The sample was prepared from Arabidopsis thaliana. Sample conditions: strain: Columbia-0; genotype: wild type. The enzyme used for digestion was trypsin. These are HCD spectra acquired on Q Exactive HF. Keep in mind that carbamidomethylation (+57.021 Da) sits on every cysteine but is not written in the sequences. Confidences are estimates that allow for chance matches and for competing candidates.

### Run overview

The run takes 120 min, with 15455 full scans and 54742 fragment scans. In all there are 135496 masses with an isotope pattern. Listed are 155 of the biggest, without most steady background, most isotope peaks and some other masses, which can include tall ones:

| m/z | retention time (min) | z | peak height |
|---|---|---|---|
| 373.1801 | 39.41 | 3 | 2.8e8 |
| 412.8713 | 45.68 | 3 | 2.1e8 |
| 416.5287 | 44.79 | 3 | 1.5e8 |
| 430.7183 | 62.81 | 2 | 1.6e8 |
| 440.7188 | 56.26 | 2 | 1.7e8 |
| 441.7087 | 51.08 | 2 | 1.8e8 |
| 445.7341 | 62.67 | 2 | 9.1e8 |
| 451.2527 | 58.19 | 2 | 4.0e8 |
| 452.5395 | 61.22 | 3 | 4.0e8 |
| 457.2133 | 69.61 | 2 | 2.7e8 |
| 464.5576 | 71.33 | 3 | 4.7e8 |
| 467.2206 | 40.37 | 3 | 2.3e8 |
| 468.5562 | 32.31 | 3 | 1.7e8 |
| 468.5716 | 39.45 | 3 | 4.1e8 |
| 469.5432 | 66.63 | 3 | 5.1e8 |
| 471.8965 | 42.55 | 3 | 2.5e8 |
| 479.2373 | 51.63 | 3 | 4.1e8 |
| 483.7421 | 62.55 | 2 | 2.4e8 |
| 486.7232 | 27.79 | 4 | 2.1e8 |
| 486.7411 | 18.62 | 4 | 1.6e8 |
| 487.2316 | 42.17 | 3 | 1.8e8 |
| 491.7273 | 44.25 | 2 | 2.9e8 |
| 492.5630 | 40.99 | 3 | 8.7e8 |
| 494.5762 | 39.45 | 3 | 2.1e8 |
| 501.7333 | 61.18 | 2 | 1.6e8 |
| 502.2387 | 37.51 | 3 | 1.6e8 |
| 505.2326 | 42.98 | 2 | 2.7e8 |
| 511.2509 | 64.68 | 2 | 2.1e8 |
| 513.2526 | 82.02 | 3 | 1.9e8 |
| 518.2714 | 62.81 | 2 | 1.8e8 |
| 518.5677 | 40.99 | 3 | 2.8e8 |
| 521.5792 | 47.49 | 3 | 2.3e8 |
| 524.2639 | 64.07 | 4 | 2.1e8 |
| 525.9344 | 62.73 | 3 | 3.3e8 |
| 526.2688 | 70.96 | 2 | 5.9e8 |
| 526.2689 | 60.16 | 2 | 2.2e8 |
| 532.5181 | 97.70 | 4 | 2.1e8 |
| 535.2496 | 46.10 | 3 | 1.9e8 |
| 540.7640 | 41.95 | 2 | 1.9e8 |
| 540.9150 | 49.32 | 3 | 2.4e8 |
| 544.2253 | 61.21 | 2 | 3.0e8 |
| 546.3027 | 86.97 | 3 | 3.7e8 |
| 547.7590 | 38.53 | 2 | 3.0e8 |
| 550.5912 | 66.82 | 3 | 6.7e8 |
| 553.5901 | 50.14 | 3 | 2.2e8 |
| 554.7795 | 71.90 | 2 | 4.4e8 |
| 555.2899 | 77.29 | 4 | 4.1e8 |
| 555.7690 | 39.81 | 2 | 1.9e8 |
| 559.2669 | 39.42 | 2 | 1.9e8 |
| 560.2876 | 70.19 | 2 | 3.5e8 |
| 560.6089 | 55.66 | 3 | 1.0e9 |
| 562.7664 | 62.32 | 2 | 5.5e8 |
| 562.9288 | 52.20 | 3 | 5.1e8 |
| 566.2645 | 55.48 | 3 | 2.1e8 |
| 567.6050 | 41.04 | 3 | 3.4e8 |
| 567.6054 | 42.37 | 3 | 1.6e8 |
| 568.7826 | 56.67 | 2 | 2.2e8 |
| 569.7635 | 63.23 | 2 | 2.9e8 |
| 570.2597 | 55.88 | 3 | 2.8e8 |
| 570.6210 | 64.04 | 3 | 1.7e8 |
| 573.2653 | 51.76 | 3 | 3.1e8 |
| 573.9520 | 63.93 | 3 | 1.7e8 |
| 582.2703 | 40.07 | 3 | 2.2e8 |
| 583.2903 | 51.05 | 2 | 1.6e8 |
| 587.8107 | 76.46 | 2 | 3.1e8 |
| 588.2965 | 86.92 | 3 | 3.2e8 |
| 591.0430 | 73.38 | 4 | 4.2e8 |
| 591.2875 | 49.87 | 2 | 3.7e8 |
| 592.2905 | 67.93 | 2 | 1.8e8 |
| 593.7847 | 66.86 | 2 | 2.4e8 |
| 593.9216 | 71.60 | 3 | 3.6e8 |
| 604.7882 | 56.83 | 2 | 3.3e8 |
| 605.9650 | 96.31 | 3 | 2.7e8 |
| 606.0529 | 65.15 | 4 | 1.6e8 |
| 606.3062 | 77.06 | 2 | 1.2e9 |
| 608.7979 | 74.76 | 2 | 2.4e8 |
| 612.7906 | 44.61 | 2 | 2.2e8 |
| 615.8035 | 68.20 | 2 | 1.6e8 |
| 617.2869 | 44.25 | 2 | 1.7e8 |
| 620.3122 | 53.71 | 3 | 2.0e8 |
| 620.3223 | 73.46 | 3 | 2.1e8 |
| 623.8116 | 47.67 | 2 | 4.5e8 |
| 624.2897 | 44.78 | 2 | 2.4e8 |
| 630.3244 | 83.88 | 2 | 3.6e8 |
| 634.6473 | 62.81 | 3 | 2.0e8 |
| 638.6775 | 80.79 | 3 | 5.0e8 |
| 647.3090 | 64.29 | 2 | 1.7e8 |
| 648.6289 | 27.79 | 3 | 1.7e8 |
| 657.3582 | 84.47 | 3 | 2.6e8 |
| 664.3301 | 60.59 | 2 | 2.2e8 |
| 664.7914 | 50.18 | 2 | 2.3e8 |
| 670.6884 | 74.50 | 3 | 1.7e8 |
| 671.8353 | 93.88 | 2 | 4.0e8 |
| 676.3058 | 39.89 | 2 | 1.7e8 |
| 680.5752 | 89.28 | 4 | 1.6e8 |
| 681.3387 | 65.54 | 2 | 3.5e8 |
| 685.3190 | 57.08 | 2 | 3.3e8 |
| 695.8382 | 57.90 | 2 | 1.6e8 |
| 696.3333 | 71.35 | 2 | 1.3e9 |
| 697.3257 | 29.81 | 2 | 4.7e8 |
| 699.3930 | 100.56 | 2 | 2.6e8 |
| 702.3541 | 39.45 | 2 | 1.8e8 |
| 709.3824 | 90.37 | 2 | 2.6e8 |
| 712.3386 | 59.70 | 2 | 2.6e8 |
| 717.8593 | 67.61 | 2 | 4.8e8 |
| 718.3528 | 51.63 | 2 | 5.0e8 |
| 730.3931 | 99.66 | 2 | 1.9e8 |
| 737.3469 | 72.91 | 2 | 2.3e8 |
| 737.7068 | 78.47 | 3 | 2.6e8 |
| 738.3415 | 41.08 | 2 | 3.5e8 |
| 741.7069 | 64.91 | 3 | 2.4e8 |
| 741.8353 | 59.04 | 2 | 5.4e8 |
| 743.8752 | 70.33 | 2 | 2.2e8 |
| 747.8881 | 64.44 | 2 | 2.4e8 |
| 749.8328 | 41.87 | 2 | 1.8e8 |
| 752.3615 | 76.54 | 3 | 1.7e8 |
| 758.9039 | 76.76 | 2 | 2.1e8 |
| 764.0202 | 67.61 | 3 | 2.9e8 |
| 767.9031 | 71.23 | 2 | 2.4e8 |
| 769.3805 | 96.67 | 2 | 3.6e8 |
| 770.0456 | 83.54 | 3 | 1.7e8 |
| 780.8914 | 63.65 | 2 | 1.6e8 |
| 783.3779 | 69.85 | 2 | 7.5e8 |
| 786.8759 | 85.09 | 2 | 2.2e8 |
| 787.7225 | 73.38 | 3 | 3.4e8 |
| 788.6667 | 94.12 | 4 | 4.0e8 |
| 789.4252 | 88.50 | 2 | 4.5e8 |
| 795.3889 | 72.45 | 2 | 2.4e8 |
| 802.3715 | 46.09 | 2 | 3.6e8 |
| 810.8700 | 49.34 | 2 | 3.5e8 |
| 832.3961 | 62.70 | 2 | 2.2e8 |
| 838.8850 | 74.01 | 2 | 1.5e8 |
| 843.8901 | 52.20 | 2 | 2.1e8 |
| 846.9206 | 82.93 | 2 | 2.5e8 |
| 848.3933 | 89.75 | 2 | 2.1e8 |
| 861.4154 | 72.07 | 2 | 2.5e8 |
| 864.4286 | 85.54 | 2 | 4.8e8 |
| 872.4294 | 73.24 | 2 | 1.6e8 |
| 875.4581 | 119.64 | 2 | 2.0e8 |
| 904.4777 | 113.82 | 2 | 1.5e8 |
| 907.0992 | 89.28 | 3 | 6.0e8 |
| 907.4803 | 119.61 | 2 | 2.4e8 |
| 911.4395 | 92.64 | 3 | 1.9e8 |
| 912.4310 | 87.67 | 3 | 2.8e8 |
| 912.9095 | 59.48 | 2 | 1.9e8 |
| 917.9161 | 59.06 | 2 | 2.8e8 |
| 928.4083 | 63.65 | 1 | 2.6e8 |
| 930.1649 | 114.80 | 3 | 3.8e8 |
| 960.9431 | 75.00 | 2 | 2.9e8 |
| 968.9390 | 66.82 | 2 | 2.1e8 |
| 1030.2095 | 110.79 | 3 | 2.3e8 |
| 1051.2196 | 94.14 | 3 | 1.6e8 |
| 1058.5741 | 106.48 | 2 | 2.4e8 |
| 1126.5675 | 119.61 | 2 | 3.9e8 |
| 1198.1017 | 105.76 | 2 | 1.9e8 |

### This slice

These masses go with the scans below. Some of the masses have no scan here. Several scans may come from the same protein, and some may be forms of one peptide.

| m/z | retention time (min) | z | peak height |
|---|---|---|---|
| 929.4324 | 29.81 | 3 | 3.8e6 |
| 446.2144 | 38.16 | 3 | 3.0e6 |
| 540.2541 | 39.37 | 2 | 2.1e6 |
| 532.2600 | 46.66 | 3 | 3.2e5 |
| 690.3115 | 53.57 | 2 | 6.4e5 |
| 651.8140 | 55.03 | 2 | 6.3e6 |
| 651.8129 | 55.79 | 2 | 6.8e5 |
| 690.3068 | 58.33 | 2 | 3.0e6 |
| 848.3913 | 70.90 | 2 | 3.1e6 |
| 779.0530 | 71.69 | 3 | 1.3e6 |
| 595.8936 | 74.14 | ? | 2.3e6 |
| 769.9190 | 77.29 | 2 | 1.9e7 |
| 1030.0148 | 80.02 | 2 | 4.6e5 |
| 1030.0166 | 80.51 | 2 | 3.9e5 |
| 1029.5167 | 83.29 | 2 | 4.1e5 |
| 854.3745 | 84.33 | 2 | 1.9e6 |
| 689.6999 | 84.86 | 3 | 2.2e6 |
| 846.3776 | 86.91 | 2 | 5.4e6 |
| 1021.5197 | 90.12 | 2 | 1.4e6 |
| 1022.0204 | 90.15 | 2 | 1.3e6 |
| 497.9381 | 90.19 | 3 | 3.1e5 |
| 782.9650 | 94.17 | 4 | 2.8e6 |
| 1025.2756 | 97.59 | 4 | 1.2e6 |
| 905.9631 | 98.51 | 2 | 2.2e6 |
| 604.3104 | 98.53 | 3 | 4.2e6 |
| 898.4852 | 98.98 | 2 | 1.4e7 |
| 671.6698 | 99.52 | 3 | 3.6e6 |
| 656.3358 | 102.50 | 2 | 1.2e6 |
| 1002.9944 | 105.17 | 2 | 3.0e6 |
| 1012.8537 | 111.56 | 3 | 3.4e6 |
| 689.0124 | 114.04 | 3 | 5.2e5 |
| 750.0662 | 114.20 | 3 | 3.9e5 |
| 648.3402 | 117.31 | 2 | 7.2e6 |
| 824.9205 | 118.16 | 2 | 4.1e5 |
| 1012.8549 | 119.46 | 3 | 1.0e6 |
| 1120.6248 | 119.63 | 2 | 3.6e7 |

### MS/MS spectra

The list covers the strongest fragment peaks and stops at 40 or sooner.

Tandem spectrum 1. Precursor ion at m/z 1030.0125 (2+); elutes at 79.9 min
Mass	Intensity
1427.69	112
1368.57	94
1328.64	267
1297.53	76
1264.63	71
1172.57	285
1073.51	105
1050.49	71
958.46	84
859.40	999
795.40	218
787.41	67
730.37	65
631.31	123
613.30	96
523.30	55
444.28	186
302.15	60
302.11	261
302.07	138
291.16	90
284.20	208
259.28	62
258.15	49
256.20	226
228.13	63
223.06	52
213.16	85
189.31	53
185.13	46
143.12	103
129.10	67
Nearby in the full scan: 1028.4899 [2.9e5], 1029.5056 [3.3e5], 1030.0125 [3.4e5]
Ion assignments: 859.40 (y7+); 958.46 (y8+); 1073.51 (y9+); 1172.57 (y10+); 1328.64 (y12+); 213.16 (b2+); 631.31 (b6+); 730.37 (b7+); 787.41 (b8+); 795.40 (y7-CH4SO+); 613.30 (b6-H2O+)
Putative IDs: {"VIMASEVGVVDVPPEDVM[Oxidation]R isolated at M+1": 0.90}
Source protein: Glutamate synthase 1 [NADH], chloroplastic (GLT1, Q9LV03)

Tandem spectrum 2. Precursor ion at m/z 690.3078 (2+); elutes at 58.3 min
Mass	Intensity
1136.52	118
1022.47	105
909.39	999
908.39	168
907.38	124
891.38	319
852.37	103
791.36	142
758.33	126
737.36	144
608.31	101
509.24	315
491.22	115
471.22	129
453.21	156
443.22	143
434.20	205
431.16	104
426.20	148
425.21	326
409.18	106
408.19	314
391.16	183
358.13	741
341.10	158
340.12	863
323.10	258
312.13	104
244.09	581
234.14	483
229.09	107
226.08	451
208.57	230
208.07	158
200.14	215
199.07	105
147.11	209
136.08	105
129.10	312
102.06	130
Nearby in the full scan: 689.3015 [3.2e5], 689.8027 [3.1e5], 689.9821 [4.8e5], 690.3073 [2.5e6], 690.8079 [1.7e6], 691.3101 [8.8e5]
Ion assignments: 147.11 (y1+); 234.14 (y2+); 509.24 (y4+); 608.31 (y5+); 852.37 (y7+); 909.39 (y8+); 1022.47 (y9+); 1136.52 (y10+); 244.09 (b2+); 358.13 (b3+); 471.22 (b4+); 129.10 (y1-H2O+); 434.20 (y3-H2O+); 491.22 (y4-H2O+); 891.38 (y8-H2O+); 226.08 (b2-H2O+); 340.12 (b3-H2O+); 341.10 (b3-NH3+); 453.21 (b4-H2O+); 102.06 (a1+); 443.22 (a4+); 229.09 (int NN)
Putative IDs: {"ENNIGDEVGW[Dioxidation]SK": 0.90}
Source protein: Late embryogenesis abundant protein (LEA) family protein (At3g62580, F4IYB7)

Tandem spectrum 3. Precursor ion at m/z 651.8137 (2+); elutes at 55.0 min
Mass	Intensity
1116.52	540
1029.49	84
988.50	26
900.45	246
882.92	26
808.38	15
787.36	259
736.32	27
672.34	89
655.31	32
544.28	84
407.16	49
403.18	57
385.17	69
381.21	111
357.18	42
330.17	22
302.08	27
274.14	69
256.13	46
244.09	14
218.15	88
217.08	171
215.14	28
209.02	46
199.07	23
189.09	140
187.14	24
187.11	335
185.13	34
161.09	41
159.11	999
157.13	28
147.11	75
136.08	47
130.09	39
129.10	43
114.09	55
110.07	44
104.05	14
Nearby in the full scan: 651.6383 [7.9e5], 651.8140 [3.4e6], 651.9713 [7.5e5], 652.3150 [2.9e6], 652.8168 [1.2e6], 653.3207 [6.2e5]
Ion assignments: 147.11 (y1+); 218.15 (y2+); 381.21 (y3+); 544.28 (y4+); 672.34 (y5+); 787.36 (y6+); 900.45 (y7+); 1029.49 (y8+); 1116.52 (y9+); 187.11 (b2+); 274.14 (b3+); 403.18 (b4+); 129.10 (y1-H2O+); 130.09 (y1-NH3+); 655.31 (y5-NH3+); 256.13 (b3-H2O+); 385.17 (b4-H2O+); 159.11 (a2+); 189.09 (int SE-CO); 199.07 (int SE-H2O); 217.08 (int SE); 244.09 (int DQ); 330.17 (int SEI); 357.18 (int IDQ); 407.16 (int DQY); 136.08 (imm. Y)
Putative IDs: {"SVSEIDQYYAK": 0.99}
Source protein: Cytochrome P450 86B1 (CYP86B1, Q9FMY1)

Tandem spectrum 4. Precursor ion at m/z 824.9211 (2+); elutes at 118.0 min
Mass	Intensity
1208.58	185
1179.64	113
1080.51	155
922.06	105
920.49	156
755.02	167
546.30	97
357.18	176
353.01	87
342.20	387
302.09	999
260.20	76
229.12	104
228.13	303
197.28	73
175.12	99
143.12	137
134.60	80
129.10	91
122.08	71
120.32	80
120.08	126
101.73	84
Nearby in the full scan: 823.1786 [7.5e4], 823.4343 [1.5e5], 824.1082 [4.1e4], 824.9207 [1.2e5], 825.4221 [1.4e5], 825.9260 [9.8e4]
Ion assignments: 175.12 (y1+); 920.49 (y8+); 1080.51 (y9+); 1208.58 (y10+); 229.12 (b2+); 342.20 (b3+); 120.08 (imm. F)
Putative IDs: {"LDIVQCFVEEAGLR": 0.90}
Source protein: DNA mismatch repair protein MSH2 (MSH2, O24617)

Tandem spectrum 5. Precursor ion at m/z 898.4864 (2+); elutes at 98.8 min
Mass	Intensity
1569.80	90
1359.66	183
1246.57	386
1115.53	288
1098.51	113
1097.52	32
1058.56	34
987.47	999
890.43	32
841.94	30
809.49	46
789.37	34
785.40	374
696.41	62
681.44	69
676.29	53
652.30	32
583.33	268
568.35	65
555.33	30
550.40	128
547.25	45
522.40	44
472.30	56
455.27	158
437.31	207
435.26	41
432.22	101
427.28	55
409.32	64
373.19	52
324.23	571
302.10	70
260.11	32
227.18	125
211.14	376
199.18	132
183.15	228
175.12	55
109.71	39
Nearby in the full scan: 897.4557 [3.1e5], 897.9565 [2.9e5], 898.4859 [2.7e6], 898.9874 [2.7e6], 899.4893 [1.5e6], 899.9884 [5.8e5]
Ion assignments: 175.12 (y1+); 432.22 (y3+); 547.25 (y4+); 676.29 (y5+); 789.37 (y6+); 890.43 (y7+); 987.47 (y8+); 1115.53 (y9+); 1246.57 (y10+); 1359.66 (y11+); 1569.80 (y13+); 785.40 (y13++); 841.94 (y14++); 227.18 (b2+); 324.23 (b3+); 437.31 (b4+); 550.40 (b5+); 681.44 (b6+); 809.49 (b7+); 1097.52 (y9-H2O+); 1098.51 (y9-NH3+); 199.18 (a2+); 409.32 (a4+); 522.40 (a5+); 183.15 (int LP-CO); 211.14 (int LP); 260.11 (int MQ); 373.19 (int LMQ); 455.27 (int PLLM); 583.33 (int PLLMQ)
Putative IDs: {"ILPLLMQPTLEDQER": 0.99}
Source protein: hypothetical protein (AN1_LOCUS26742, A0A654GF01)

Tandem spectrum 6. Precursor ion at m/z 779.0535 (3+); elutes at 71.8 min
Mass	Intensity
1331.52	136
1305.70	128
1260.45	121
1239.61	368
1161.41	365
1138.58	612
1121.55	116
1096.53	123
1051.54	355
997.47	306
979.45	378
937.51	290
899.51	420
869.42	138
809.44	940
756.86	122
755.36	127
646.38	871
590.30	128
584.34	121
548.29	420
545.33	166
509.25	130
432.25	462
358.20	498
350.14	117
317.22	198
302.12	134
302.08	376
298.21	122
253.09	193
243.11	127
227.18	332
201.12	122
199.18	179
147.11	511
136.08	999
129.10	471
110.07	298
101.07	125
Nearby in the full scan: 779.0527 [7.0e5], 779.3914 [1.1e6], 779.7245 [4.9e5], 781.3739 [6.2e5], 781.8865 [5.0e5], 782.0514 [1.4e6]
Ion assignments: 147.11 (y1+); 317.22 (y3+); 432.25 (y4+); 545.33 (y5+); 646.38 (y6+); 809.44 (y7+); 937.51 (y8+); 1051.54 (y9+); 1138.58 (y10+); 1239.61 (y11+); 350.14 (b3+); 869.42 (b7+); 997.47 (b8+); 1096.53 (b9+); 129.10 (y1-H2O+); 1121.55 (y10-NH3+); 979.45 (b8-H2O+); 590.30 (b10-H2O++); 201.12 (int VT); 243.11 (int NQ); 101.07 (imm. Q); 136.08 (imm. Y)
Putative IDs: {"EGYYKLDQVTSNQYTIDAVK": 0.99}
Source protein: hypothetical protein (AT9943_LOCUS14298, A0A7G2EWY5)

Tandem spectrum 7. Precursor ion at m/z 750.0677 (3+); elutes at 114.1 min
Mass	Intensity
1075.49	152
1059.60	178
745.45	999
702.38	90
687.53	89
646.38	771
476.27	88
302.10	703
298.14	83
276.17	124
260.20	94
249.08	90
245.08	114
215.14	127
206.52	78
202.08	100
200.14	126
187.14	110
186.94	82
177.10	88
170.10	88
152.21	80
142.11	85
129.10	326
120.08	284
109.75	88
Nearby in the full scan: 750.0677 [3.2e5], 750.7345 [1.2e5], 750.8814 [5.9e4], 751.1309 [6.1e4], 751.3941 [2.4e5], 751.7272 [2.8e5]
Ion assignments: 260.20 (y2+); 476.27 (y4+); 646.38 (y6+); 745.45 (y7+); 1059.60 (y10+); 200.14 (b2+); 702.38 (b6+); 1075.49 (b9+); 129.10 (y1-H2O+); 202.08 (int SN); 245.08 (int ED)
Putative IDs: {"AKM[Oxidation]ELLEDELSNIVGLSELK isolated at M+1": 0.90}
Source protein: AAA-type ATPase family protein / ankyrin repeat family protein (At3g24530, Q9C5C7)

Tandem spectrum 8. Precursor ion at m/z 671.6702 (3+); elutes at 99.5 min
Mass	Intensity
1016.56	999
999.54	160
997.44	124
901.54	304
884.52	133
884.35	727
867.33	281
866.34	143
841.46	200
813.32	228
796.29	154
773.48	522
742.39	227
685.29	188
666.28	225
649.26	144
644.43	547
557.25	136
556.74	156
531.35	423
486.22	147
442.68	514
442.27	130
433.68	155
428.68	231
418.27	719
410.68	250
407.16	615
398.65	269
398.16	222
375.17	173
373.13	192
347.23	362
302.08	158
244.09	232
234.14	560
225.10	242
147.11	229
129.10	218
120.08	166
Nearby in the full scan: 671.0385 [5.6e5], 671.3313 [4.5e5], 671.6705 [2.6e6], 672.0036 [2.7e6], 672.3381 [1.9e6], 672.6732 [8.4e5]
Ion assignments: 147.11 (y1+); 234.14 (y2+); 347.23 (y3+); 418.27 (y4+); 531.35 (y5+); 644.43 (y6+); 773.48 (y7+); 901.54 (y8+); 1016.56 (y9+); 244.09 (b2+); 666.28 (b6+); 813.32 (b7+); 407.16 (b7++); 884.35 (b8+); 442.68 (b8++); 997.44 (b9+); 556.74 (b10++); 685.29 (b12++); 129.10 (y1-H2O+); 442.27 (y8-H2O++); 999.54 (y9-NH3+); 649.26 (b6-NH3+); 796.29 (b7-NH3+); 398.16 (b7-H2O++); 398.65 (b7-NH3++); 866.34 (b8-H2O+); 867.33 (b8-NH3+); 433.68 (b8-H2O++); 373.13 (int DQE)
Putative IDs: {"QDHGLDM[Oxidation]ALDQELIALSK": 0.99}
Source protein: Glutamate synthase 1 [NADH], chloroplastic (GLT1, Q9LV03)

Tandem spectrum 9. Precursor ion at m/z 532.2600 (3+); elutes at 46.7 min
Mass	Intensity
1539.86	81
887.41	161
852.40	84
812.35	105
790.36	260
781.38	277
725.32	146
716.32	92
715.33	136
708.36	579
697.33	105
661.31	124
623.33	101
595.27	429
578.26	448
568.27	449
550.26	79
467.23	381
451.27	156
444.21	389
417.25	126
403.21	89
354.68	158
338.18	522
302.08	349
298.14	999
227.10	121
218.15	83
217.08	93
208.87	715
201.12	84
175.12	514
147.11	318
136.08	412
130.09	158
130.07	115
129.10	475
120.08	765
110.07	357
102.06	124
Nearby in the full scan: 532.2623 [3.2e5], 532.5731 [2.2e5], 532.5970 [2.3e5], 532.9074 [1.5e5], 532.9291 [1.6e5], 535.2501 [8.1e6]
Ion assignments: 147.11 (y1+); 218.15 (y2+); 417.25 (y5+); 661.31 (y7+); 790.36 (y8+); 887.41 (y9+); 444.21 (y9++); 595.27 (b4+); 298.14 (b4++); 708.36 (b5+); 354.68 (b5++); 403.21 (b6++); 129.10 (y1-H2O+); 130.09 (y1-NH3+); 201.12 (y2-NH3+); 716.32 (b13-NH3++); 227.10 (int PE); 102.06 (imm. E); 110.07 (imm. H)
Putative IDs: {"HRWDLPEEDGAAAK": 0.99}
Source protein: hypothetical protein (AN1_LOCUS26742, A0A654GF01)

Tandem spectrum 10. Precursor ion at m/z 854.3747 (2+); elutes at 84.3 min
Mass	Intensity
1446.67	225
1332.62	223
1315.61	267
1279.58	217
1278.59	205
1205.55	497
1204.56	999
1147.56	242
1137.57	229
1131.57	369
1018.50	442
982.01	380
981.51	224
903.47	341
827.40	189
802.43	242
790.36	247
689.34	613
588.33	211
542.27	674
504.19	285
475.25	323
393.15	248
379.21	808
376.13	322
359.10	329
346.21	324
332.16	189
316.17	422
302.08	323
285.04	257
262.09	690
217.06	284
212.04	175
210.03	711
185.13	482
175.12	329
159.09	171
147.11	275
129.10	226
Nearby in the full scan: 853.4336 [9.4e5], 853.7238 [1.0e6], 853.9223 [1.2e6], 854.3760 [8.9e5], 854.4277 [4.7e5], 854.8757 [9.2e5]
Ion assignments: 175.12 (y1+); 379.21 (y3+); 542.27 (y4+); 689.34 (y5+); 802.43 (y6+); 903.47 (y7+); 1018.50 (y8+); 1147.56 (y9+); 1204.56 (y10+); 1332.62 (y11+); 1446.67 (y12+); 262.09 (b2+); 376.13 (b3+); 504.19 (b4+); 1315.61 (y11-NH3+); 359.10 (b3-NH3+)
Putative IDs: {"M[Oxidation]NNQGEDTLFYGFR": 0.99}
Source protein: AAA-type ATPase family protein / ankyrin repeat family protein (At3g24530, Q9C5C7)
Likely also present: LAM[Oxidation]LMDEAEVLEAQK, 2+, precursor 853.92. Ions: 147.11 (y1+); 185.13 (b2+); 332.16 (b3+); 346.21 (y3+); 475.25 (y4+); 588.33 (y5+)

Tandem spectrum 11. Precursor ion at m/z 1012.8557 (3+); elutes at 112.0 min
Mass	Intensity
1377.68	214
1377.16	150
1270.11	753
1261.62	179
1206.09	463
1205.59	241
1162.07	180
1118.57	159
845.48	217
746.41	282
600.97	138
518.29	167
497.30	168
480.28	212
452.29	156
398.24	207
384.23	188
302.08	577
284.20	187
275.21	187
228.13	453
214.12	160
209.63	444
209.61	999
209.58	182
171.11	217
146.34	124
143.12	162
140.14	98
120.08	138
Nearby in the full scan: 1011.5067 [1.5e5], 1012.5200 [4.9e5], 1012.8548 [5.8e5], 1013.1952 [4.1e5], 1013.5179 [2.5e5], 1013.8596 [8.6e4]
Ion assignments: 275.21 (y2+); 518.29 (y4+); 746.41 (y6+); 845.48 (y7+); 1118.57 (y19++); 1162.07 (y20++); 1205.59 (y21++); 1270.11 (y22++); 171.11 (b2+); 284.20 (b3+); 398.24 (b4+); 497.30 (b5+); 1261.62 (y22-NH3++); 480.28 (b5-NH3+); 143.12 (a2+); 214.12 (int NV); 228.13 (int IN); 120.08 (imm. F); 1206.09 (y21++ iso1)
Putative IDs: {"GLINVESSSTIESELQENFIVDIQDKK isolated at M+1": 0.90}
Source protein: hypothetical protein (AT9943_LOCUS14298, A0A7G2EWY5)

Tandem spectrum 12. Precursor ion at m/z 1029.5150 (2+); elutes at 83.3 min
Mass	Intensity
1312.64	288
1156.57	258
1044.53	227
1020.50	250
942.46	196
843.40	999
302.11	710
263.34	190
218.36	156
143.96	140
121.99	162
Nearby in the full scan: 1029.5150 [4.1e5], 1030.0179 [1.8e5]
Ion assignments: 843.40 (y7+); 942.46 (y8+); 1156.57 (y10+); 1312.64 (y12+); 1020.50 (prec-H2O++)
Putative IDs: {"VIM[Oxidation]ASEVGVVDVPPEDVMR": 0.60}
Source protein: Glutamate synthase 1 [NADH], chloroplastic (GLT1, Q9LV03), if the peptide is right

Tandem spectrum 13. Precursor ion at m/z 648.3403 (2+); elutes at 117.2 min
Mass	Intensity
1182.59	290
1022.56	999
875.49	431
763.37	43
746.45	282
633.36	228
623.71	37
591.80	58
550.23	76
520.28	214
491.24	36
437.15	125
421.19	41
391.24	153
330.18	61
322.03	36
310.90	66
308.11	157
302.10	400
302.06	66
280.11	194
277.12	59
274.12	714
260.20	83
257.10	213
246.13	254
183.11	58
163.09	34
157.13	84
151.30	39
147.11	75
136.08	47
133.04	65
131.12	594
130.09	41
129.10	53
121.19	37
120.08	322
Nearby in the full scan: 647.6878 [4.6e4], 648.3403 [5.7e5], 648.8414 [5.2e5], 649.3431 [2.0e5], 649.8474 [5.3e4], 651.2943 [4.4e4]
Ion assignments: 147.11 (y1+); 260.20 (y2+); 391.24 (y3+); 520.28 (y4+); 633.36 (y5+); 746.45 (y6+); 875.49 (y7+); 1022.56 (y8+); 1182.59 (y9+); 591.80 (y9++); 274.12 (b2+); 421.19 (b3+); 550.23 (b4+); 129.10 (y1-H2O+); 130.09 (y1-NH3+); 246.13 (a2+); 277.12 (int FE); 280.11 (int CF-CO); 308.11 (int CF); 437.15 (int CFE); 120.08 (imm. F); 133.04 (imm. C(cam))
Putative IDs: {"ICFELLEMLK": 0.99}
Source protein: hypothetical protein (AN1_LOCUS26742, A0A654GF01)

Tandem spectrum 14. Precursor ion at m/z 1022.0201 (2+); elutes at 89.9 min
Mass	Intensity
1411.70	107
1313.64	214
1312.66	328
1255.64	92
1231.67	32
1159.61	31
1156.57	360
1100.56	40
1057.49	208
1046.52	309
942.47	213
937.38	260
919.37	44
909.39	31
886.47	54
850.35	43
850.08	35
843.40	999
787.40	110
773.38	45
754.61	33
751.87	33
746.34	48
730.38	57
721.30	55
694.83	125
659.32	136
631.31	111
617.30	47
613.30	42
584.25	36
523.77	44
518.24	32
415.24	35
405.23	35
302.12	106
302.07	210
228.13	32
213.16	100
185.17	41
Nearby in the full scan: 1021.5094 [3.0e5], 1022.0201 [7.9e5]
Ion assignments: 405.23 (y3+); 746.34 (y6+); 843.40 (y7+); 942.47 (y8+); 1057.49 (y9+); 1156.57 (y10+); 1255.64 (y11+); 1312.66 (y12+); 1411.70 (y13+); 213.16 (b2+); 415.24 (b4+); 631.31 (b6+); 730.38 (b7+); 787.40 (b8+); 886.47 (b9+); 1100.56 (b11+); 613.30 (b6-H2O+); 185.17 (a2+)
Putative IDs: {"VIMASEVGVVDVPPEDVMR isolated at M+1": 0.99}
Source protein: Glutamate synthase 1 [NADH], chloroplastic (GLT1, Q9LV03)

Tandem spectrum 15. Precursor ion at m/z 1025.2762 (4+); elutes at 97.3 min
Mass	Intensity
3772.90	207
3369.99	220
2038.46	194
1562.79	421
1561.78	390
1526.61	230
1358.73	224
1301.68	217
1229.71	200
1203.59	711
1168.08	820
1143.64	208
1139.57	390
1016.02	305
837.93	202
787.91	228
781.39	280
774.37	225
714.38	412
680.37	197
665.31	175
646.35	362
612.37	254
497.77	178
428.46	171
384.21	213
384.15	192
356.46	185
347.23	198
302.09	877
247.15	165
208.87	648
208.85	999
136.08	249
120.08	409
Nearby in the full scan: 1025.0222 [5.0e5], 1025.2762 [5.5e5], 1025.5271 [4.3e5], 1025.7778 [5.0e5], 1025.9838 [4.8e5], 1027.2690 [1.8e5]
Ion assignments: 714.38 (y6+); 1561.78 (y14+); 781.39 (y14++); 837.93 (y15++); 1139.57 (y20++); 1168.08 (y21++); 1203.59 (y22++); 612.37 (b6+); 1143.64 (b11+); 1301.68 (b13+); 1358.73 (b14+); 787.91 (b16-H2O++); 120.08 (imm. F); 136.08 (imm. Y); 1562.79 (y14+ iso1)
Putative IDs: {"KGEIAIETSTLSAGSFVAGPLYDDIPYATEASKPGYHIK isolated at M+1": 0.90}
Source protein: hypothetical protein (AT9943_LOCUS14298, A0A7G2EWY5)

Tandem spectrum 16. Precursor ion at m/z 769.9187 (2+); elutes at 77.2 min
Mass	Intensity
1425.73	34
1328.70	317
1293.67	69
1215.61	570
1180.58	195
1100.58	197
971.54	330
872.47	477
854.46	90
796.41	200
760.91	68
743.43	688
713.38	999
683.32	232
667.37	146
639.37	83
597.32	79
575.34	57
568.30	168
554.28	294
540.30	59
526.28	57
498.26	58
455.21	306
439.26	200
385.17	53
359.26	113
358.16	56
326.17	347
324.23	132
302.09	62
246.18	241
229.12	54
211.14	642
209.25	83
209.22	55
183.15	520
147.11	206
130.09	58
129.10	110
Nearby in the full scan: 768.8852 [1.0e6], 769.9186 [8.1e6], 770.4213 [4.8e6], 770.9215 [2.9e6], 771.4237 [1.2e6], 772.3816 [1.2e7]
Ion assignments: 147.11 (y1+); 246.18 (y2+); 359.26 (y3+); 575.34 (y5+); 743.43 (y7+); 872.47 (y8+); 971.54 (y9+); 1100.58 (y10+); 1215.61 (y11+); 1328.70 (y12+); 713.38 (y13++); 211.14 (b2+); 324.23 (b3+); 439.26 (b4+); 568.30 (b5+); 667.37 (b6+); 796.41 (b7+); 1180.58 (b11+); 1293.67 (b12+); 129.10 (y1-H2O+); 130.09 (y1-NH3+); 854.46 (y8-H2O+); 183.15 (a2+); 540.30 (a5+); 639.37 (a6+); 760.91 (prec-H2O++); 229.12 (int LD); 326.17 (int PLD); 358.16 (int LDE); 385.17 (int EPAS); 455.21 (int PLDE); 498.26 (int PASEI); 554.28 (int PLDEV); 597.32 (int PASEIV); 683.32 (int PLDEVE)
Putative IDs: {"IPLDEVEPASEIVK": 0.99}
Source protein: Glutamate synthase 1 [NADH], chloroplastic (GLT1, Q9LV03)

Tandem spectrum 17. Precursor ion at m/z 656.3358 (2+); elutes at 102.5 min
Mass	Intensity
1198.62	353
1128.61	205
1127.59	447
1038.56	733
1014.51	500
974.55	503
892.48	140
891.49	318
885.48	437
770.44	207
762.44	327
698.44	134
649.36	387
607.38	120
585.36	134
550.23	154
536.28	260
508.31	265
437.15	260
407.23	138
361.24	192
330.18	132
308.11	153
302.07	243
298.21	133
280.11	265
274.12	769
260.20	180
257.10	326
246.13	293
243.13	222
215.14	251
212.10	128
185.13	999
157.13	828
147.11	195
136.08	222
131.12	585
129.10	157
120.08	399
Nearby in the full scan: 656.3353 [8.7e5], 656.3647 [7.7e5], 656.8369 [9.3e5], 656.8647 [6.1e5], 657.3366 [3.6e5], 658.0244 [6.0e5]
Compared with scan 13, the neutral mass is about 15.99 Da heavier. Recurring here: scan 13's b2+, b4+, y1+ and y2+. Shifted by that mass: scan 13's y3+ to 407.23, y4+ to 536.28, y5+ to 649.36, y6+ to 762.44, y7+ to 891.49.
Ion assignments: 147.11 (y1+); 260.20 (y2+); 407.23 (y3+); 536.28 (y4+); 649.36 (y5+); 762.44 (y6+); 891.49 (y7+); 1038.56 (y8+); 274.12 (b2+); 550.23 (b4+); 129.10 (y1-H2O+); 585.36 (y5-CH4SO+); 698.44 (y6-CH4SO+); 974.55 (y8-CH4SO+); 246.13 (a2+); 437.15 (int CFE); 120.08 (imm. F)
Putative IDs: {"ICFELLEM[Oxidation]LK": 0.99}
Source protein: hypothetical protein (AN1_LOCUS26742, A0A654GF01)
Likely also present: IALEDYVFTLK, 2+, precursor 656.36. Ions: 185.13 (b2+); 298.21 (b3+); 361.24 (y3+); 508.31 (y4+); 607.38 (y5+); 885.48 (y7+); 1014.51 (y8+); 1127.59 (y9+)

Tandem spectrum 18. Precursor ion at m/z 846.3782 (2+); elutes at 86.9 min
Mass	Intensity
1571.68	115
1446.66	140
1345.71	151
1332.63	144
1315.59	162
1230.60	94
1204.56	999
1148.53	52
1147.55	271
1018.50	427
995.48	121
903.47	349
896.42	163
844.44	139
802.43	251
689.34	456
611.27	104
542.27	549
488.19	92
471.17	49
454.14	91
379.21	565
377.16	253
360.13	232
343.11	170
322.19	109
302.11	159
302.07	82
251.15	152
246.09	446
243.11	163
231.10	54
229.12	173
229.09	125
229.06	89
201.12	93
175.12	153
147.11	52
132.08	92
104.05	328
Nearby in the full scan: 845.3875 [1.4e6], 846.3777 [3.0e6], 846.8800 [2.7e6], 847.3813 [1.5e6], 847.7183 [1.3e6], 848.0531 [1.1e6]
Against scan 10, the neutral mass is about 15.99 Da lighter. The peaks in common include scan 10's y5+, y6+, y7+, y8+, y9+, y10+, y11+ and y12+. Moved by the same mass: that scan's b2+ to 246.09, b3+ to 360.13, b4+ to 488.19.
Ion assignments: 175.12 (y1+); 322.19 (y2+); 379.21 (y3+); 542.27 (y4+); 689.34 (y5+); 802.43 (y6+); 903.47 (y7+); 1018.50 (y8+); 1147.55 (y9+); 1204.56 (y10+); 1332.63 (y11+); 1446.66 (y12+); 246.09 (b2+); 360.13 (b3+); 488.19 (b4+); 1315.59 (y11-NH3+); 229.06 (b2-NH3+); 343.11 (b3-NH3+); 471.17 (b4-NH3+); 229.09 (int NN); 243.11 (int NQ); 104.05 (imm. M)
Putative IDs: {"MNNQGEDTLFYGFR": 0.99}
Source protein: AAA-type ATPase family protein / ankyrin repeat family protein (At3g24530, Q9C5C7)

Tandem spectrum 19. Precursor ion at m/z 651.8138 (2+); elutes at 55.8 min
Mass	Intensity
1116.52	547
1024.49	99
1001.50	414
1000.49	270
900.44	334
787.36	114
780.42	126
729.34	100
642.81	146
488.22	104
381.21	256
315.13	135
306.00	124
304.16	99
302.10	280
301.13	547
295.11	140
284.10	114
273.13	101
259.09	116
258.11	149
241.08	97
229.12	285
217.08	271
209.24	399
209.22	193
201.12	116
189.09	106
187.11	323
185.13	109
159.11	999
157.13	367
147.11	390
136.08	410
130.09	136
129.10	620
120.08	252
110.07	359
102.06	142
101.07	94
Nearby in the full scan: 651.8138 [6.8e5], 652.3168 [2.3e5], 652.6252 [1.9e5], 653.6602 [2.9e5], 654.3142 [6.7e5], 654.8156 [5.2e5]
The same precursor as scan 3. Recurring here: that scan's b2+, y1+, y3+, y6+, y7+ and y9+.
Ion assignments: 147.11 (y1+); 381.21 (y3+); 787.36 (y6+); 900.44 (y7+); 1116.52 (y9+); 187.11 (b2+); 129.10 (y1-H2O+); 130.09 (y1-NH3+); 201.12 (y2-NH3+); 159.11 (a2+); 642.81 (prec-H2O++); 101.07 (imm. Q); 102.06 (imm. E); 136.08 (imm. Y)
Putative IDs: {"SVSEIDQYYAK": 0.99}
Source protein: Cytochrome P450 86B1 (CYP86B1, Q9FMY1)

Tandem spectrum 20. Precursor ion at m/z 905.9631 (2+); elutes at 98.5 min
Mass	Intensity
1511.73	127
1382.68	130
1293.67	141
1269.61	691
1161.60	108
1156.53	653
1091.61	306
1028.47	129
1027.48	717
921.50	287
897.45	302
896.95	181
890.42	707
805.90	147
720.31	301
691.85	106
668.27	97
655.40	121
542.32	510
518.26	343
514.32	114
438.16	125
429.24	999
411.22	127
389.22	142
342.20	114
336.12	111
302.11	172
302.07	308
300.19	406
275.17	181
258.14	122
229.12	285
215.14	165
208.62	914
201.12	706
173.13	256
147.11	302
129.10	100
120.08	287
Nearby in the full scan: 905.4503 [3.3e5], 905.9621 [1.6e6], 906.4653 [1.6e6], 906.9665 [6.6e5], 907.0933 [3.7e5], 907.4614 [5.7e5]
Ion assignments: 147.11 (y1+); 275.17 (y2+); 389.22 (y3+); 518.26 (y4+); 720.31 (y6+); 890.42 (y8+); 1027.48 (y9+); 1156.53 (y10+); 1269.61 (y11+); 1382.68 (y12+); 691.85 (y12++); 1511.73 (y13+); 805.90 (y14++); 201.12 (b2+); 300.19 (b3+); 429.24 (b4+); 542.32 (b5+); 655.40 (b6+); 921.50 (b8+); 1091.61 (b10+); 1293.67 (b12+); 129.10 (y1-H2O+); 258.14 (y2-NH3+); 411.22 (b4-H2O+); 173.13 (a2+); 514.32 (a5+); 896.95 (prec-H2O++); 897.45 (prec-NH3++); 229.12 (int VE); 342.20 (int LVE)
Putative IDs: {"SLVEIIEHGLSDENQK": 0.99}
Source protein: hypothetical protein (AN1_LOCUS26742, A0A654GF01)

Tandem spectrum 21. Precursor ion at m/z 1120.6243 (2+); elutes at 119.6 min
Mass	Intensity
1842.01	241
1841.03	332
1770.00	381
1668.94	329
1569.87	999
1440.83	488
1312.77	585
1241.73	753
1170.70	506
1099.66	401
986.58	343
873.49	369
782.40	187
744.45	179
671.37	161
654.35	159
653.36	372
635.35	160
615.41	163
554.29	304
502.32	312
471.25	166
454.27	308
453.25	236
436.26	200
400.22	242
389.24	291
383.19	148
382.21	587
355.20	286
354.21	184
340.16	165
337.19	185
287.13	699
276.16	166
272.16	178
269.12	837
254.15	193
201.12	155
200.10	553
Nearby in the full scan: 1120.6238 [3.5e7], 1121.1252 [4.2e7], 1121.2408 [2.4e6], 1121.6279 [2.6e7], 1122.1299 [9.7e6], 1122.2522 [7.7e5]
Ion assignments: 276.16 (y2+); 389.24 (y3+); 502.32 (y4+); 615.41 (y5+); 744.45 (y6+); 873.49 (y7+); 986.58 (y8+); 1099.66 (y9+); 1170.70 (y10+); 1241.73 (y11+); 1312.77 (y12+); 1440.83 (y13+); 1569.87 (y14+); 1668.94 (y15+); 1770.00 (y16+); 1841.03 (y17+); 200.10 (b2+); 287.13 (b3+); 400.22 (b4+); 471.25 (b5+); 671.37 (b7+); 269.12 (b3-H2O+); 382.21 (b4-H2O+); 383.19 (b4-NH3+); 453.25 (b5-H2O+); 554.29 (b6-H2O+); 653.36 (b7-H2O+); 654.35 (b7-NH3+); 782.40 (b8-H2O+); 201.12 (int SI); 254.15 (int SIA-H2O); 272.16 (int SIA)
Putative IDs: {"AQSIATVEQAAALIEELLLEK": 0.99}
Source protein: Acyl carrier protein 3, chloroplastic (ACP3, P25702)

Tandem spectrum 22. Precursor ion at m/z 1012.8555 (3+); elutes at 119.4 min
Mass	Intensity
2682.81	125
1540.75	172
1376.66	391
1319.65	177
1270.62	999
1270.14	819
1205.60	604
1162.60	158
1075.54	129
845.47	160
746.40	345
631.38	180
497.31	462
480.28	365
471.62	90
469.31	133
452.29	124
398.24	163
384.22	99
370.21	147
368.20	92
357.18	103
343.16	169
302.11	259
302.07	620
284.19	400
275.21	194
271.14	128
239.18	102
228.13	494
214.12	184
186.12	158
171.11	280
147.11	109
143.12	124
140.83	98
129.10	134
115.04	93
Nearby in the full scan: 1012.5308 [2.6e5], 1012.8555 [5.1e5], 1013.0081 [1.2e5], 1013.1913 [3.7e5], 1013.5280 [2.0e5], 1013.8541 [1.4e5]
Ion assignments: 147.11 (y1+); 275.21 (y2+); 631.38 (y5+); 746.40 (y6+); 845.47 (y7+); 1205.60 (y21++); 1270.14 (y22++); 1319.65 (y23++); 1376.66 (y24++); 171.11 (b2+); 284.19 (b3+); 398.24 (b4+); 497.31 (b5+); 129.10 (y1-H2O+); 480.28 (b5-NH3+); 143.12 (a2+); 186.12 (int NV-CO); 214.12 (int NV); 228.13 (int IN); 343.16 (int NVE); 357.18 (int DIQ)
Putative IDs: {"GLINVESSSTIESELQENFIVDIQDKK isolated at M+1": 0.90}
Source protein: hypothetical protein (AT9943_LOCUS14298, A0A7G2EWY5)

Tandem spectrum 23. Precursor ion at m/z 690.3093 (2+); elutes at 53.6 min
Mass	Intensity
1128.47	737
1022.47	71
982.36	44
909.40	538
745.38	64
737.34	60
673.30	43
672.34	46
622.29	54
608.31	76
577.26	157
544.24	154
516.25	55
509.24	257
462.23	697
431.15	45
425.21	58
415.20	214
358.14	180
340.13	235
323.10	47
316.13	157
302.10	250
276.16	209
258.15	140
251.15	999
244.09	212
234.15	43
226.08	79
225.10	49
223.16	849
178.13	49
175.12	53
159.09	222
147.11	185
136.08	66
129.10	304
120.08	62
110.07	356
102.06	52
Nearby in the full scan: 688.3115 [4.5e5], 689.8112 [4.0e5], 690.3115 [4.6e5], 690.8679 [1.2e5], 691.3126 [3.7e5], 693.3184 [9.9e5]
The same precursor as scan 2, but 5 min earlier. Shared peaks include that scan's b2+, b3+, y1+, y2+, y4+, y5+, y8+ and y9+.
Ion assignments: 147.11 (y1+); 234.15 (y2+); 509.24 (y4+); 608.31 (y5+); 909.40 (y8+); 1022.47 (y9+); 244.09 (b2+); 358.14 (b3+); 129.10 (y1-H2O+); 226.08 (b2-H2O+); 340.13 (b3-H2O+); 102.06 (a1+); 159.09 (imm. W)
Putative IDs: {"ENNIGDEVGW[Dioxidation]SK": 0.90}
Source protein: Late embryogenesis abundant protein (LEA) family protein (At3g62580, F4IYB7)

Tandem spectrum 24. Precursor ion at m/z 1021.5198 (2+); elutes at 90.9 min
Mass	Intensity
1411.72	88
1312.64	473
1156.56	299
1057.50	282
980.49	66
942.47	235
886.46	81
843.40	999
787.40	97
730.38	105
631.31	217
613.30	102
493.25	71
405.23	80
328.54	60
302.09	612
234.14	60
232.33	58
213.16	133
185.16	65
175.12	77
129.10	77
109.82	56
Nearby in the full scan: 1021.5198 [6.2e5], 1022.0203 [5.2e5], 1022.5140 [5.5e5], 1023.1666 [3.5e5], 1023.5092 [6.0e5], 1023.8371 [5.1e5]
Ion assignments: 175.12 (y1+); 405.23 (y3+); 843.40 (y7+); 942.47 (y8+); 1057.50 (y9+); 1156.56 (y10+); 1312.64 (y12+); 1411.72 (y13+); 213.16 (b2+); 631.31 (b6+); 730.38 (b7+); 787.40 (b8+); 886.46 (b9+); 613.30 (b6-H2O+); 185.16 (a2+)
Putative IDs: {"VIMASEVGVVDVPPEDVMR": 0.99}
Source protein: Glutamate synthase 1 [NADH], chloroplastic (GLT1, Q9LV03)

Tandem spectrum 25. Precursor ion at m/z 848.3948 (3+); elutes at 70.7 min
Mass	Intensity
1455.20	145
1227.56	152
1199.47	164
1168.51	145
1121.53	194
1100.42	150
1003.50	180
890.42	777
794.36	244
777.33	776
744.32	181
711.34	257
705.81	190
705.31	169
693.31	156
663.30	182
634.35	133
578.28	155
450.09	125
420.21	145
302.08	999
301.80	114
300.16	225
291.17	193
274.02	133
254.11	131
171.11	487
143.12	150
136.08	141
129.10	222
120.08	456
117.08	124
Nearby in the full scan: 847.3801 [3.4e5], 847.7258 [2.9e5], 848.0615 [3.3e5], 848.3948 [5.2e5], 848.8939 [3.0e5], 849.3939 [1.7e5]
Ion assignments: 291.17 (y3+); 420.21 (y4+); 663.30 (y6+); 777.33 (y7+); 890.42 (y8+); 1003.50 (y9+); 711.34 (y13++); 129.10 (y1-H2O+); 120.08 (imm. F)
Putative IDs: {"EKAAELEDFSPSSM[Oxidation]IINNEESGK isolated at M+2": 0.90}
Source protein: DNA mismatch repair protein MSH2 (MSH2, O24617)

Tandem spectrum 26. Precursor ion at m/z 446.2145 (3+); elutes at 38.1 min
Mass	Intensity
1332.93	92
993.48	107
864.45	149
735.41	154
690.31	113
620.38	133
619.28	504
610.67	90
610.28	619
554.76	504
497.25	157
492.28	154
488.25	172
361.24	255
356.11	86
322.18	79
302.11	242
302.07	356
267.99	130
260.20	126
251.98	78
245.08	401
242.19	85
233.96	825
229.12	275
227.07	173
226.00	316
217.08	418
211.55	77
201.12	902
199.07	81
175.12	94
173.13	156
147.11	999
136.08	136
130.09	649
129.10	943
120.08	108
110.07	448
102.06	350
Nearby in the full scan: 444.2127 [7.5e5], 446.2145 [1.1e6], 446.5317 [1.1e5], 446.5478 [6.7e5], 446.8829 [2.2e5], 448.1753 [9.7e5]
Ion assignments: 147.11 (y1+); 260.20 (y2+); 361.24 (y3+); 492.28 (y4+); 620.38 (y5+); 735.41 (y6+); 864.45 (y7+); 993.48 (y8+); 497.25 (y8++); 554.76 (y9++); 619.28 (y10++); 229.12 (b2+); 129.10 (y1-H2O+); 130.09 (y1-NH3+); 242.19 (y2-H2O+); 488.25 (y8-H2O++); 610.28 (y10-H2O++); 201.12 (a2+); 217.08 (int ED-CO); 227.07 (int ED-H2O); 245.08 (int ED); 102.06 (imm. E)
Putative IDs: {"VEDEEDKMTLK": 0.99}
Source protein: Glutamate synthase 1 [NADH], chloroplastic (GLT1, Q9LV03)

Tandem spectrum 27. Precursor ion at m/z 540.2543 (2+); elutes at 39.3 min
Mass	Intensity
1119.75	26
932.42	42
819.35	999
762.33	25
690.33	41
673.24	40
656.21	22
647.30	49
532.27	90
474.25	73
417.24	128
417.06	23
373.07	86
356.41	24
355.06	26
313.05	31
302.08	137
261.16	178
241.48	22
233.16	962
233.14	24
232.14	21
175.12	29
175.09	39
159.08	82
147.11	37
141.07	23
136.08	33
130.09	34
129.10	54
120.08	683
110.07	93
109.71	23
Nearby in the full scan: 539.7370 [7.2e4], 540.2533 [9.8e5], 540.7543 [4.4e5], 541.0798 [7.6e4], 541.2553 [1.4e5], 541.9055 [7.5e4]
Ion assignments: 147.11 (y1+); 417.24 (y4+); 532.27 (y5+); 647.30 (y6+); 762.33 (y7+); 819.35 (y8+); 932.42 (y9+); 261.16 (b2+); 129.10 (y1-H2O+); 130.09 (y1-NH3+); 233.16 (a2+); 120.08 (imm. F)
Putative IDs: {"FIGDDN[Deamidated]GNVK": 0.99}
Source protein: Glutamate synthase 1 [NADH], chloroplastic (GLT1, Q9LV03)

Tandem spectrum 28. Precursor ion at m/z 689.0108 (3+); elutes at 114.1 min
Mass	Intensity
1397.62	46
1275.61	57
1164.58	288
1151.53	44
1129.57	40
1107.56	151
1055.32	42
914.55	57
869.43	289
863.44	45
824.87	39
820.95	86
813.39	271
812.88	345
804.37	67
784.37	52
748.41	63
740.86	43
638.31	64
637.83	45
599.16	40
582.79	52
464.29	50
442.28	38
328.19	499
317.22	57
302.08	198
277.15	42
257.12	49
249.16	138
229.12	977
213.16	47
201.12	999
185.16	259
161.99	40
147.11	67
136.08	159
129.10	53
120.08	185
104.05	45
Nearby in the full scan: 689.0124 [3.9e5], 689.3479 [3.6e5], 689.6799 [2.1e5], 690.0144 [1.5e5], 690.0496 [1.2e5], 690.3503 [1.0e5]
Ion assignments: 147.11 (y1+); 317.22 (y3+); 464.29 (y4+); 748.41 (y6+); 863.44 (y7+); 1107.56 (y9+); 1164.58 (y10+); 582.79 (y10++); 740.86 (y13++); 784.37 (y14++); 812.88 (y15++); 869.43 (y16++); 229.12 (b2+); 328.19 (b3+); 129.10 (y1-H2O+); 1275.61 (y11-NH3+); 638.31 (y11-NH3++); 804.37 (y15-NH3++); 201.12 (a2+); 185.16 (int IV-CO); 213.16 (int IV); 104.05 (imm. M); 120.08 (imm. F)
Putative IDs: {"DIVIGSGMQGPFDHFFGLK": 0.99}
Source protein: Thiamine biosynthetic bifunctional enzyme TH1, chloroplastic (TH1, Q5M731)

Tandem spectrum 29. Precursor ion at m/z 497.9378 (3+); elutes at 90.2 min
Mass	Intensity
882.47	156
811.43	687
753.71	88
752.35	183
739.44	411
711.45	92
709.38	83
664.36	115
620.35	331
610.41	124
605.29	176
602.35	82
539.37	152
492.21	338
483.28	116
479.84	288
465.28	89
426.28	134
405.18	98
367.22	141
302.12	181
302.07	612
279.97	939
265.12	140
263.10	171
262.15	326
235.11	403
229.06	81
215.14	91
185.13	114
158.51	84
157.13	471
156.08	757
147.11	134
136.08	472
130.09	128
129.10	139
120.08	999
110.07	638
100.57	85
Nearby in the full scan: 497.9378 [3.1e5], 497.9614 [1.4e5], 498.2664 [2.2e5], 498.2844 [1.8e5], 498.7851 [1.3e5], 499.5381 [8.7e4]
Ion assignments: 262.15 (y2+); 492.21 (y4+); 605.29 (y5+); 752.35 (y6+); 426.28 (b4+); 539.37 (b5+); 610.41 (b6+); 739.44 (b7+); 120.08 (b2-NH3++); 711.45 (a7+)
Putative IDs: {"RVLGLAEFLDDSR isolated at M+1": 0.99}
Source protein: DNA mismatch repair protein MSH2 (MSH2, O24617)

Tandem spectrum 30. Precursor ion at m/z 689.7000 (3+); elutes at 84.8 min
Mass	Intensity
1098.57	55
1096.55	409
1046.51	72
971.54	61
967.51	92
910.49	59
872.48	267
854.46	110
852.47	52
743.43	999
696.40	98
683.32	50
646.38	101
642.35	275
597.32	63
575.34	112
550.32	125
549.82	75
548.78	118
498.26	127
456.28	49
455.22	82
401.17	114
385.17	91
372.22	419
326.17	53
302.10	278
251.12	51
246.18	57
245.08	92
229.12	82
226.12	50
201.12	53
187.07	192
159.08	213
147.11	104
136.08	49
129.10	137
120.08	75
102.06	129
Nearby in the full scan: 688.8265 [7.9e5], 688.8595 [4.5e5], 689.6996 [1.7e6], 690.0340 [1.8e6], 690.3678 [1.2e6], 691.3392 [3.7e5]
Relative to scan 16, this peptide measures about 528.26 Da heavier. Shared peaks include that scan's y1+, y2+, y5+, y7+ and y9+. Moved by the same mass: scan 16's b3+ to 852.47 (b8+ here), b4+ to 967.51 (b9+ here), b5+ to 1096.55 (b10+ here).
Ion assignments: 147.11 (y1+); 246.18 (y2+); 575.34 (y5+); 646.38 (y6+); 743.43 (y7+); 372.22 (y7++); 971.54 (y9+); 187.07 (b2+); 302.10 (b3+); 401.17 (b4+); 642.35 (b6+); 852.47 (b8+); 967.51 (b9+); 1096.55 (b10+); 548.78 (b10++); 129.10 (y1-H2O+); 854.46 (y8-H2O+); 159.08 (a2+); 201.12 (int LD-CO); 229.12 (int LD); 245.08 (int DE); 326.17 (int PLD); 385.17 (int EPAS); 455.22 (int PLDE); 456.28 (int DVKI); 498.26 (int PASEI); 597.32 (int PASEIV); 683.32 (int PLDEVE); 102.06 (imm. E)
Putative IDs: {"DADVKIPLDEVEPASEIVK": 0.99}
Source protein: Glutamate synthase 1 [NADH], chloroplastic (GLT1, Q9LV03)

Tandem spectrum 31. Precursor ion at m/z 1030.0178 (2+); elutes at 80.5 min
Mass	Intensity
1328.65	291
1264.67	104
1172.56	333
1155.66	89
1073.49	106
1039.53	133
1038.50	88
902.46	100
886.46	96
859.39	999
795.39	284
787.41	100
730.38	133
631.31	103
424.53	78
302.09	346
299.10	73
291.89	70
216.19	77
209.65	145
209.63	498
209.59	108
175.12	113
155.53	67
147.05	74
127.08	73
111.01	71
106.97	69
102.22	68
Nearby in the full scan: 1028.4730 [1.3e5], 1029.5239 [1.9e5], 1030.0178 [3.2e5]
Ion assignments: 175.12 (y1+); 859.39 (y7+); 1073.49 (y9+); 1172.56 (y10+); 1328.65 (y12+); 631.31 (b6+); 730.38 (b7+); 787.41 (b8+); 886.46 (b9+)
Putative IDs: {"VIMASEVGVVDVPPEDVM[Oxidation]R isolated at M+1": 0.90}
Source protein: Glutamate synthase 1 [NADH], chloroplastic (GLT1, Q9LV03)

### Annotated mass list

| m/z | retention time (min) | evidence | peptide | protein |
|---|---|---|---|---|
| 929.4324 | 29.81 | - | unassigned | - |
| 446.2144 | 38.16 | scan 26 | VEDEEDKMTLK | GLT1 |
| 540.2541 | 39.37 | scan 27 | FIGDDN[Deamidated]GNVK | GLT1 |
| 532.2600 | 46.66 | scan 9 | HRWDLPEEDGAAAK | hypothetical protein (A0A654GF01) |
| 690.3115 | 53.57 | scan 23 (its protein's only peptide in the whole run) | ENNIGDEVGW[Dioxidation]SK | Late embryogenesis abundant protein (LEA) family protein (F4IYB7) (rests on one peptide) |
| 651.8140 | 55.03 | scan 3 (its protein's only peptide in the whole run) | SVSEIDQYYAK | CYP86B1 (rests on one peptide) |
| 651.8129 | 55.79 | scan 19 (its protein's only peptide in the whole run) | SVSEIDQYYAK | CYP86B1 (rests on one peptide) |
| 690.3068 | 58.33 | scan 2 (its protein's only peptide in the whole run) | ENNIGDEVGW[Dioxidation]SK | Late embryogenesis abundant protein (LEA) family protein (F4IYB7) (rests on one peptide) |
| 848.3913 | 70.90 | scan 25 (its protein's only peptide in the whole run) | EKAAELEDFSPSSM[Oxidation]IINNEESGK isolated at M+2 | MSH2 (rests on one peptide) |
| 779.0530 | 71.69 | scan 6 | EGYYKLDQVTSNQYTIDAVK | hypothetical protein (A0A7G2EWY5) |
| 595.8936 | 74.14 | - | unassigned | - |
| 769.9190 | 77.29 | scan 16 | IPLDEVEPASEIVK | GLT1 |
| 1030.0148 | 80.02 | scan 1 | VIMASEVGVVDVPPEDVM[Oxidation]R isolated at M+1 | GLT1 |
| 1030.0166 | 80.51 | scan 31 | VIMASEVGVVDVPPEDVM[Oxidation]R isolated at M+1 | GLT1 |
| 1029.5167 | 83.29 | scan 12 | VIM[Oxidation]ASEVGVVDVPPEDVMR (uncertain) | GLT1, if the peptide is right |
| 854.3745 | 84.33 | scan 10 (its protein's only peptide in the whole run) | M[Oxidation]NNQGEDTLFYGFR | AAA-type ATPase family protein / ankyrin repeat family protein (Q9C5C7) (rests on one peptide) |
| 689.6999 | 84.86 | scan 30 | DADVKIPLDEVEPASEIVK | GLT1 |
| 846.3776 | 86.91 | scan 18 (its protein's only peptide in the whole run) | MNNQGEDTLFYGFR | AAA-type ATPase family protein / ankyrin repeat family protein (Q9C5C7) (rests on one peptide) |
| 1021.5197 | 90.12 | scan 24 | VIMASEVGVVDVPPEDVMR | GLT1 |
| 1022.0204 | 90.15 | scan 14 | VIMASEVGVVDVPPEDVMR isolated at M+1 | GLT1 |
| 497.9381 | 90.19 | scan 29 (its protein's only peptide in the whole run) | RVLGLAEFLDDSR isolated at M+1 | MSH2 (rests on one peptide) |
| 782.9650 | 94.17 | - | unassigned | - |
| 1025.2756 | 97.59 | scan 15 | KGEIAIETSTLSAGSFVAGPLYDDIPYATEASKPGYHIK isolated at M+1 | hypothetical protein (A0A7G2EWY5) |
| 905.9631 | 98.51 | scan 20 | SLVEIIEHGLSDENQK | hypothetical protein (A0A654GF01) |
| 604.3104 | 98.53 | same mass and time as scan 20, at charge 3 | SLVEIIEHGLSDENQK | hypothetical protein (A0A654GF01) |
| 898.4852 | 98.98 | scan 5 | ILPLLMQPTLEDQER | hypothetical protein (A0A654GF01) |
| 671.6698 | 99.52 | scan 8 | QDHGLDM[Oxidation]ALDQELIALSK | GLT1 |
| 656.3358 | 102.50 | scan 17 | ICFELLEM[Oxidation]LK | hypothetical protein (A0A654GF01) |
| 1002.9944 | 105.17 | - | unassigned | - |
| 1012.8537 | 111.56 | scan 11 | GLINVESSSTIESELQENFIVDIQDKK isolated at M+1 | hypothetical protein (A0A7G2EWY5) |
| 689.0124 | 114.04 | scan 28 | DIVIGSGMQGPFDHFFGLK | TH1 |
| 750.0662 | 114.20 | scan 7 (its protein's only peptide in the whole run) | AKM[Oxidation]ELLEDELSNIVGLSELK isolated at M+1 | AAA-type ATPase family protein / ankyrin repeat family protein (Q9C5C7) (rests on one peptide) |
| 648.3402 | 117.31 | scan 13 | ICFELLEMLK | hypothetical protein (A0A654GF01) |
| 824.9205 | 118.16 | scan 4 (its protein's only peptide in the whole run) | LDIVQCFVEEAGLR | MSH2 (rests on one peptide) |
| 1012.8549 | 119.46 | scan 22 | GLINVESSSTIESELQENFIVDIQDKK isolated at M+1 | hypothetical protein (A0A7G2EWY5) |
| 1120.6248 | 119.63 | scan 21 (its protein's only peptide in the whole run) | AQSIATVEQAAALIEELLLEK | ACP3 (rests on one peptide) |

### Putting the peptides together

- Scans 1, 8, 14, 16, 24, 26, 27, 30 and 31: 6 peptides of Glutamate synthase 1 [NADH], chloroplastic (GLT1, Q9LV03). These scans cover residues 488-506, 993-1011, 1370-1387, 1582-1592 and 2068-2077 of its 2208 residues. Scan 12 may belong here too.
- Scans 4, 25 and 29: 3 peptides of DNA mismatch repair protein MSH2 (MSH2, O24617). These scans cover residues 168-180, 354-367 and 852-874 of its 937 residues.
- Scans 5, 9, 13, 17 and 20: 4 peptides of hypothetical protein (AN1_LOCUS26742, A0A654GF01). These scans cover residues 193-206, 500-514, 650-665 and 1024-1033 of its 1270 residues.
- Scans 6, 11, 15 and 22: 3 peptides of hypothetical protein (AT9943_LOCUS14298, A0A7G2EWY5). These scans cover residues 397-416, 705-731 and 836-874 of its 1230 residues.
- Scans 7, 10 and 18: 2 peptides of AAA-type ATPase family protein / ankyrin repeat family protein (At3g24530, Q9C5C7). These scans cover residues 198-217 and 395-408 of its 481 residues.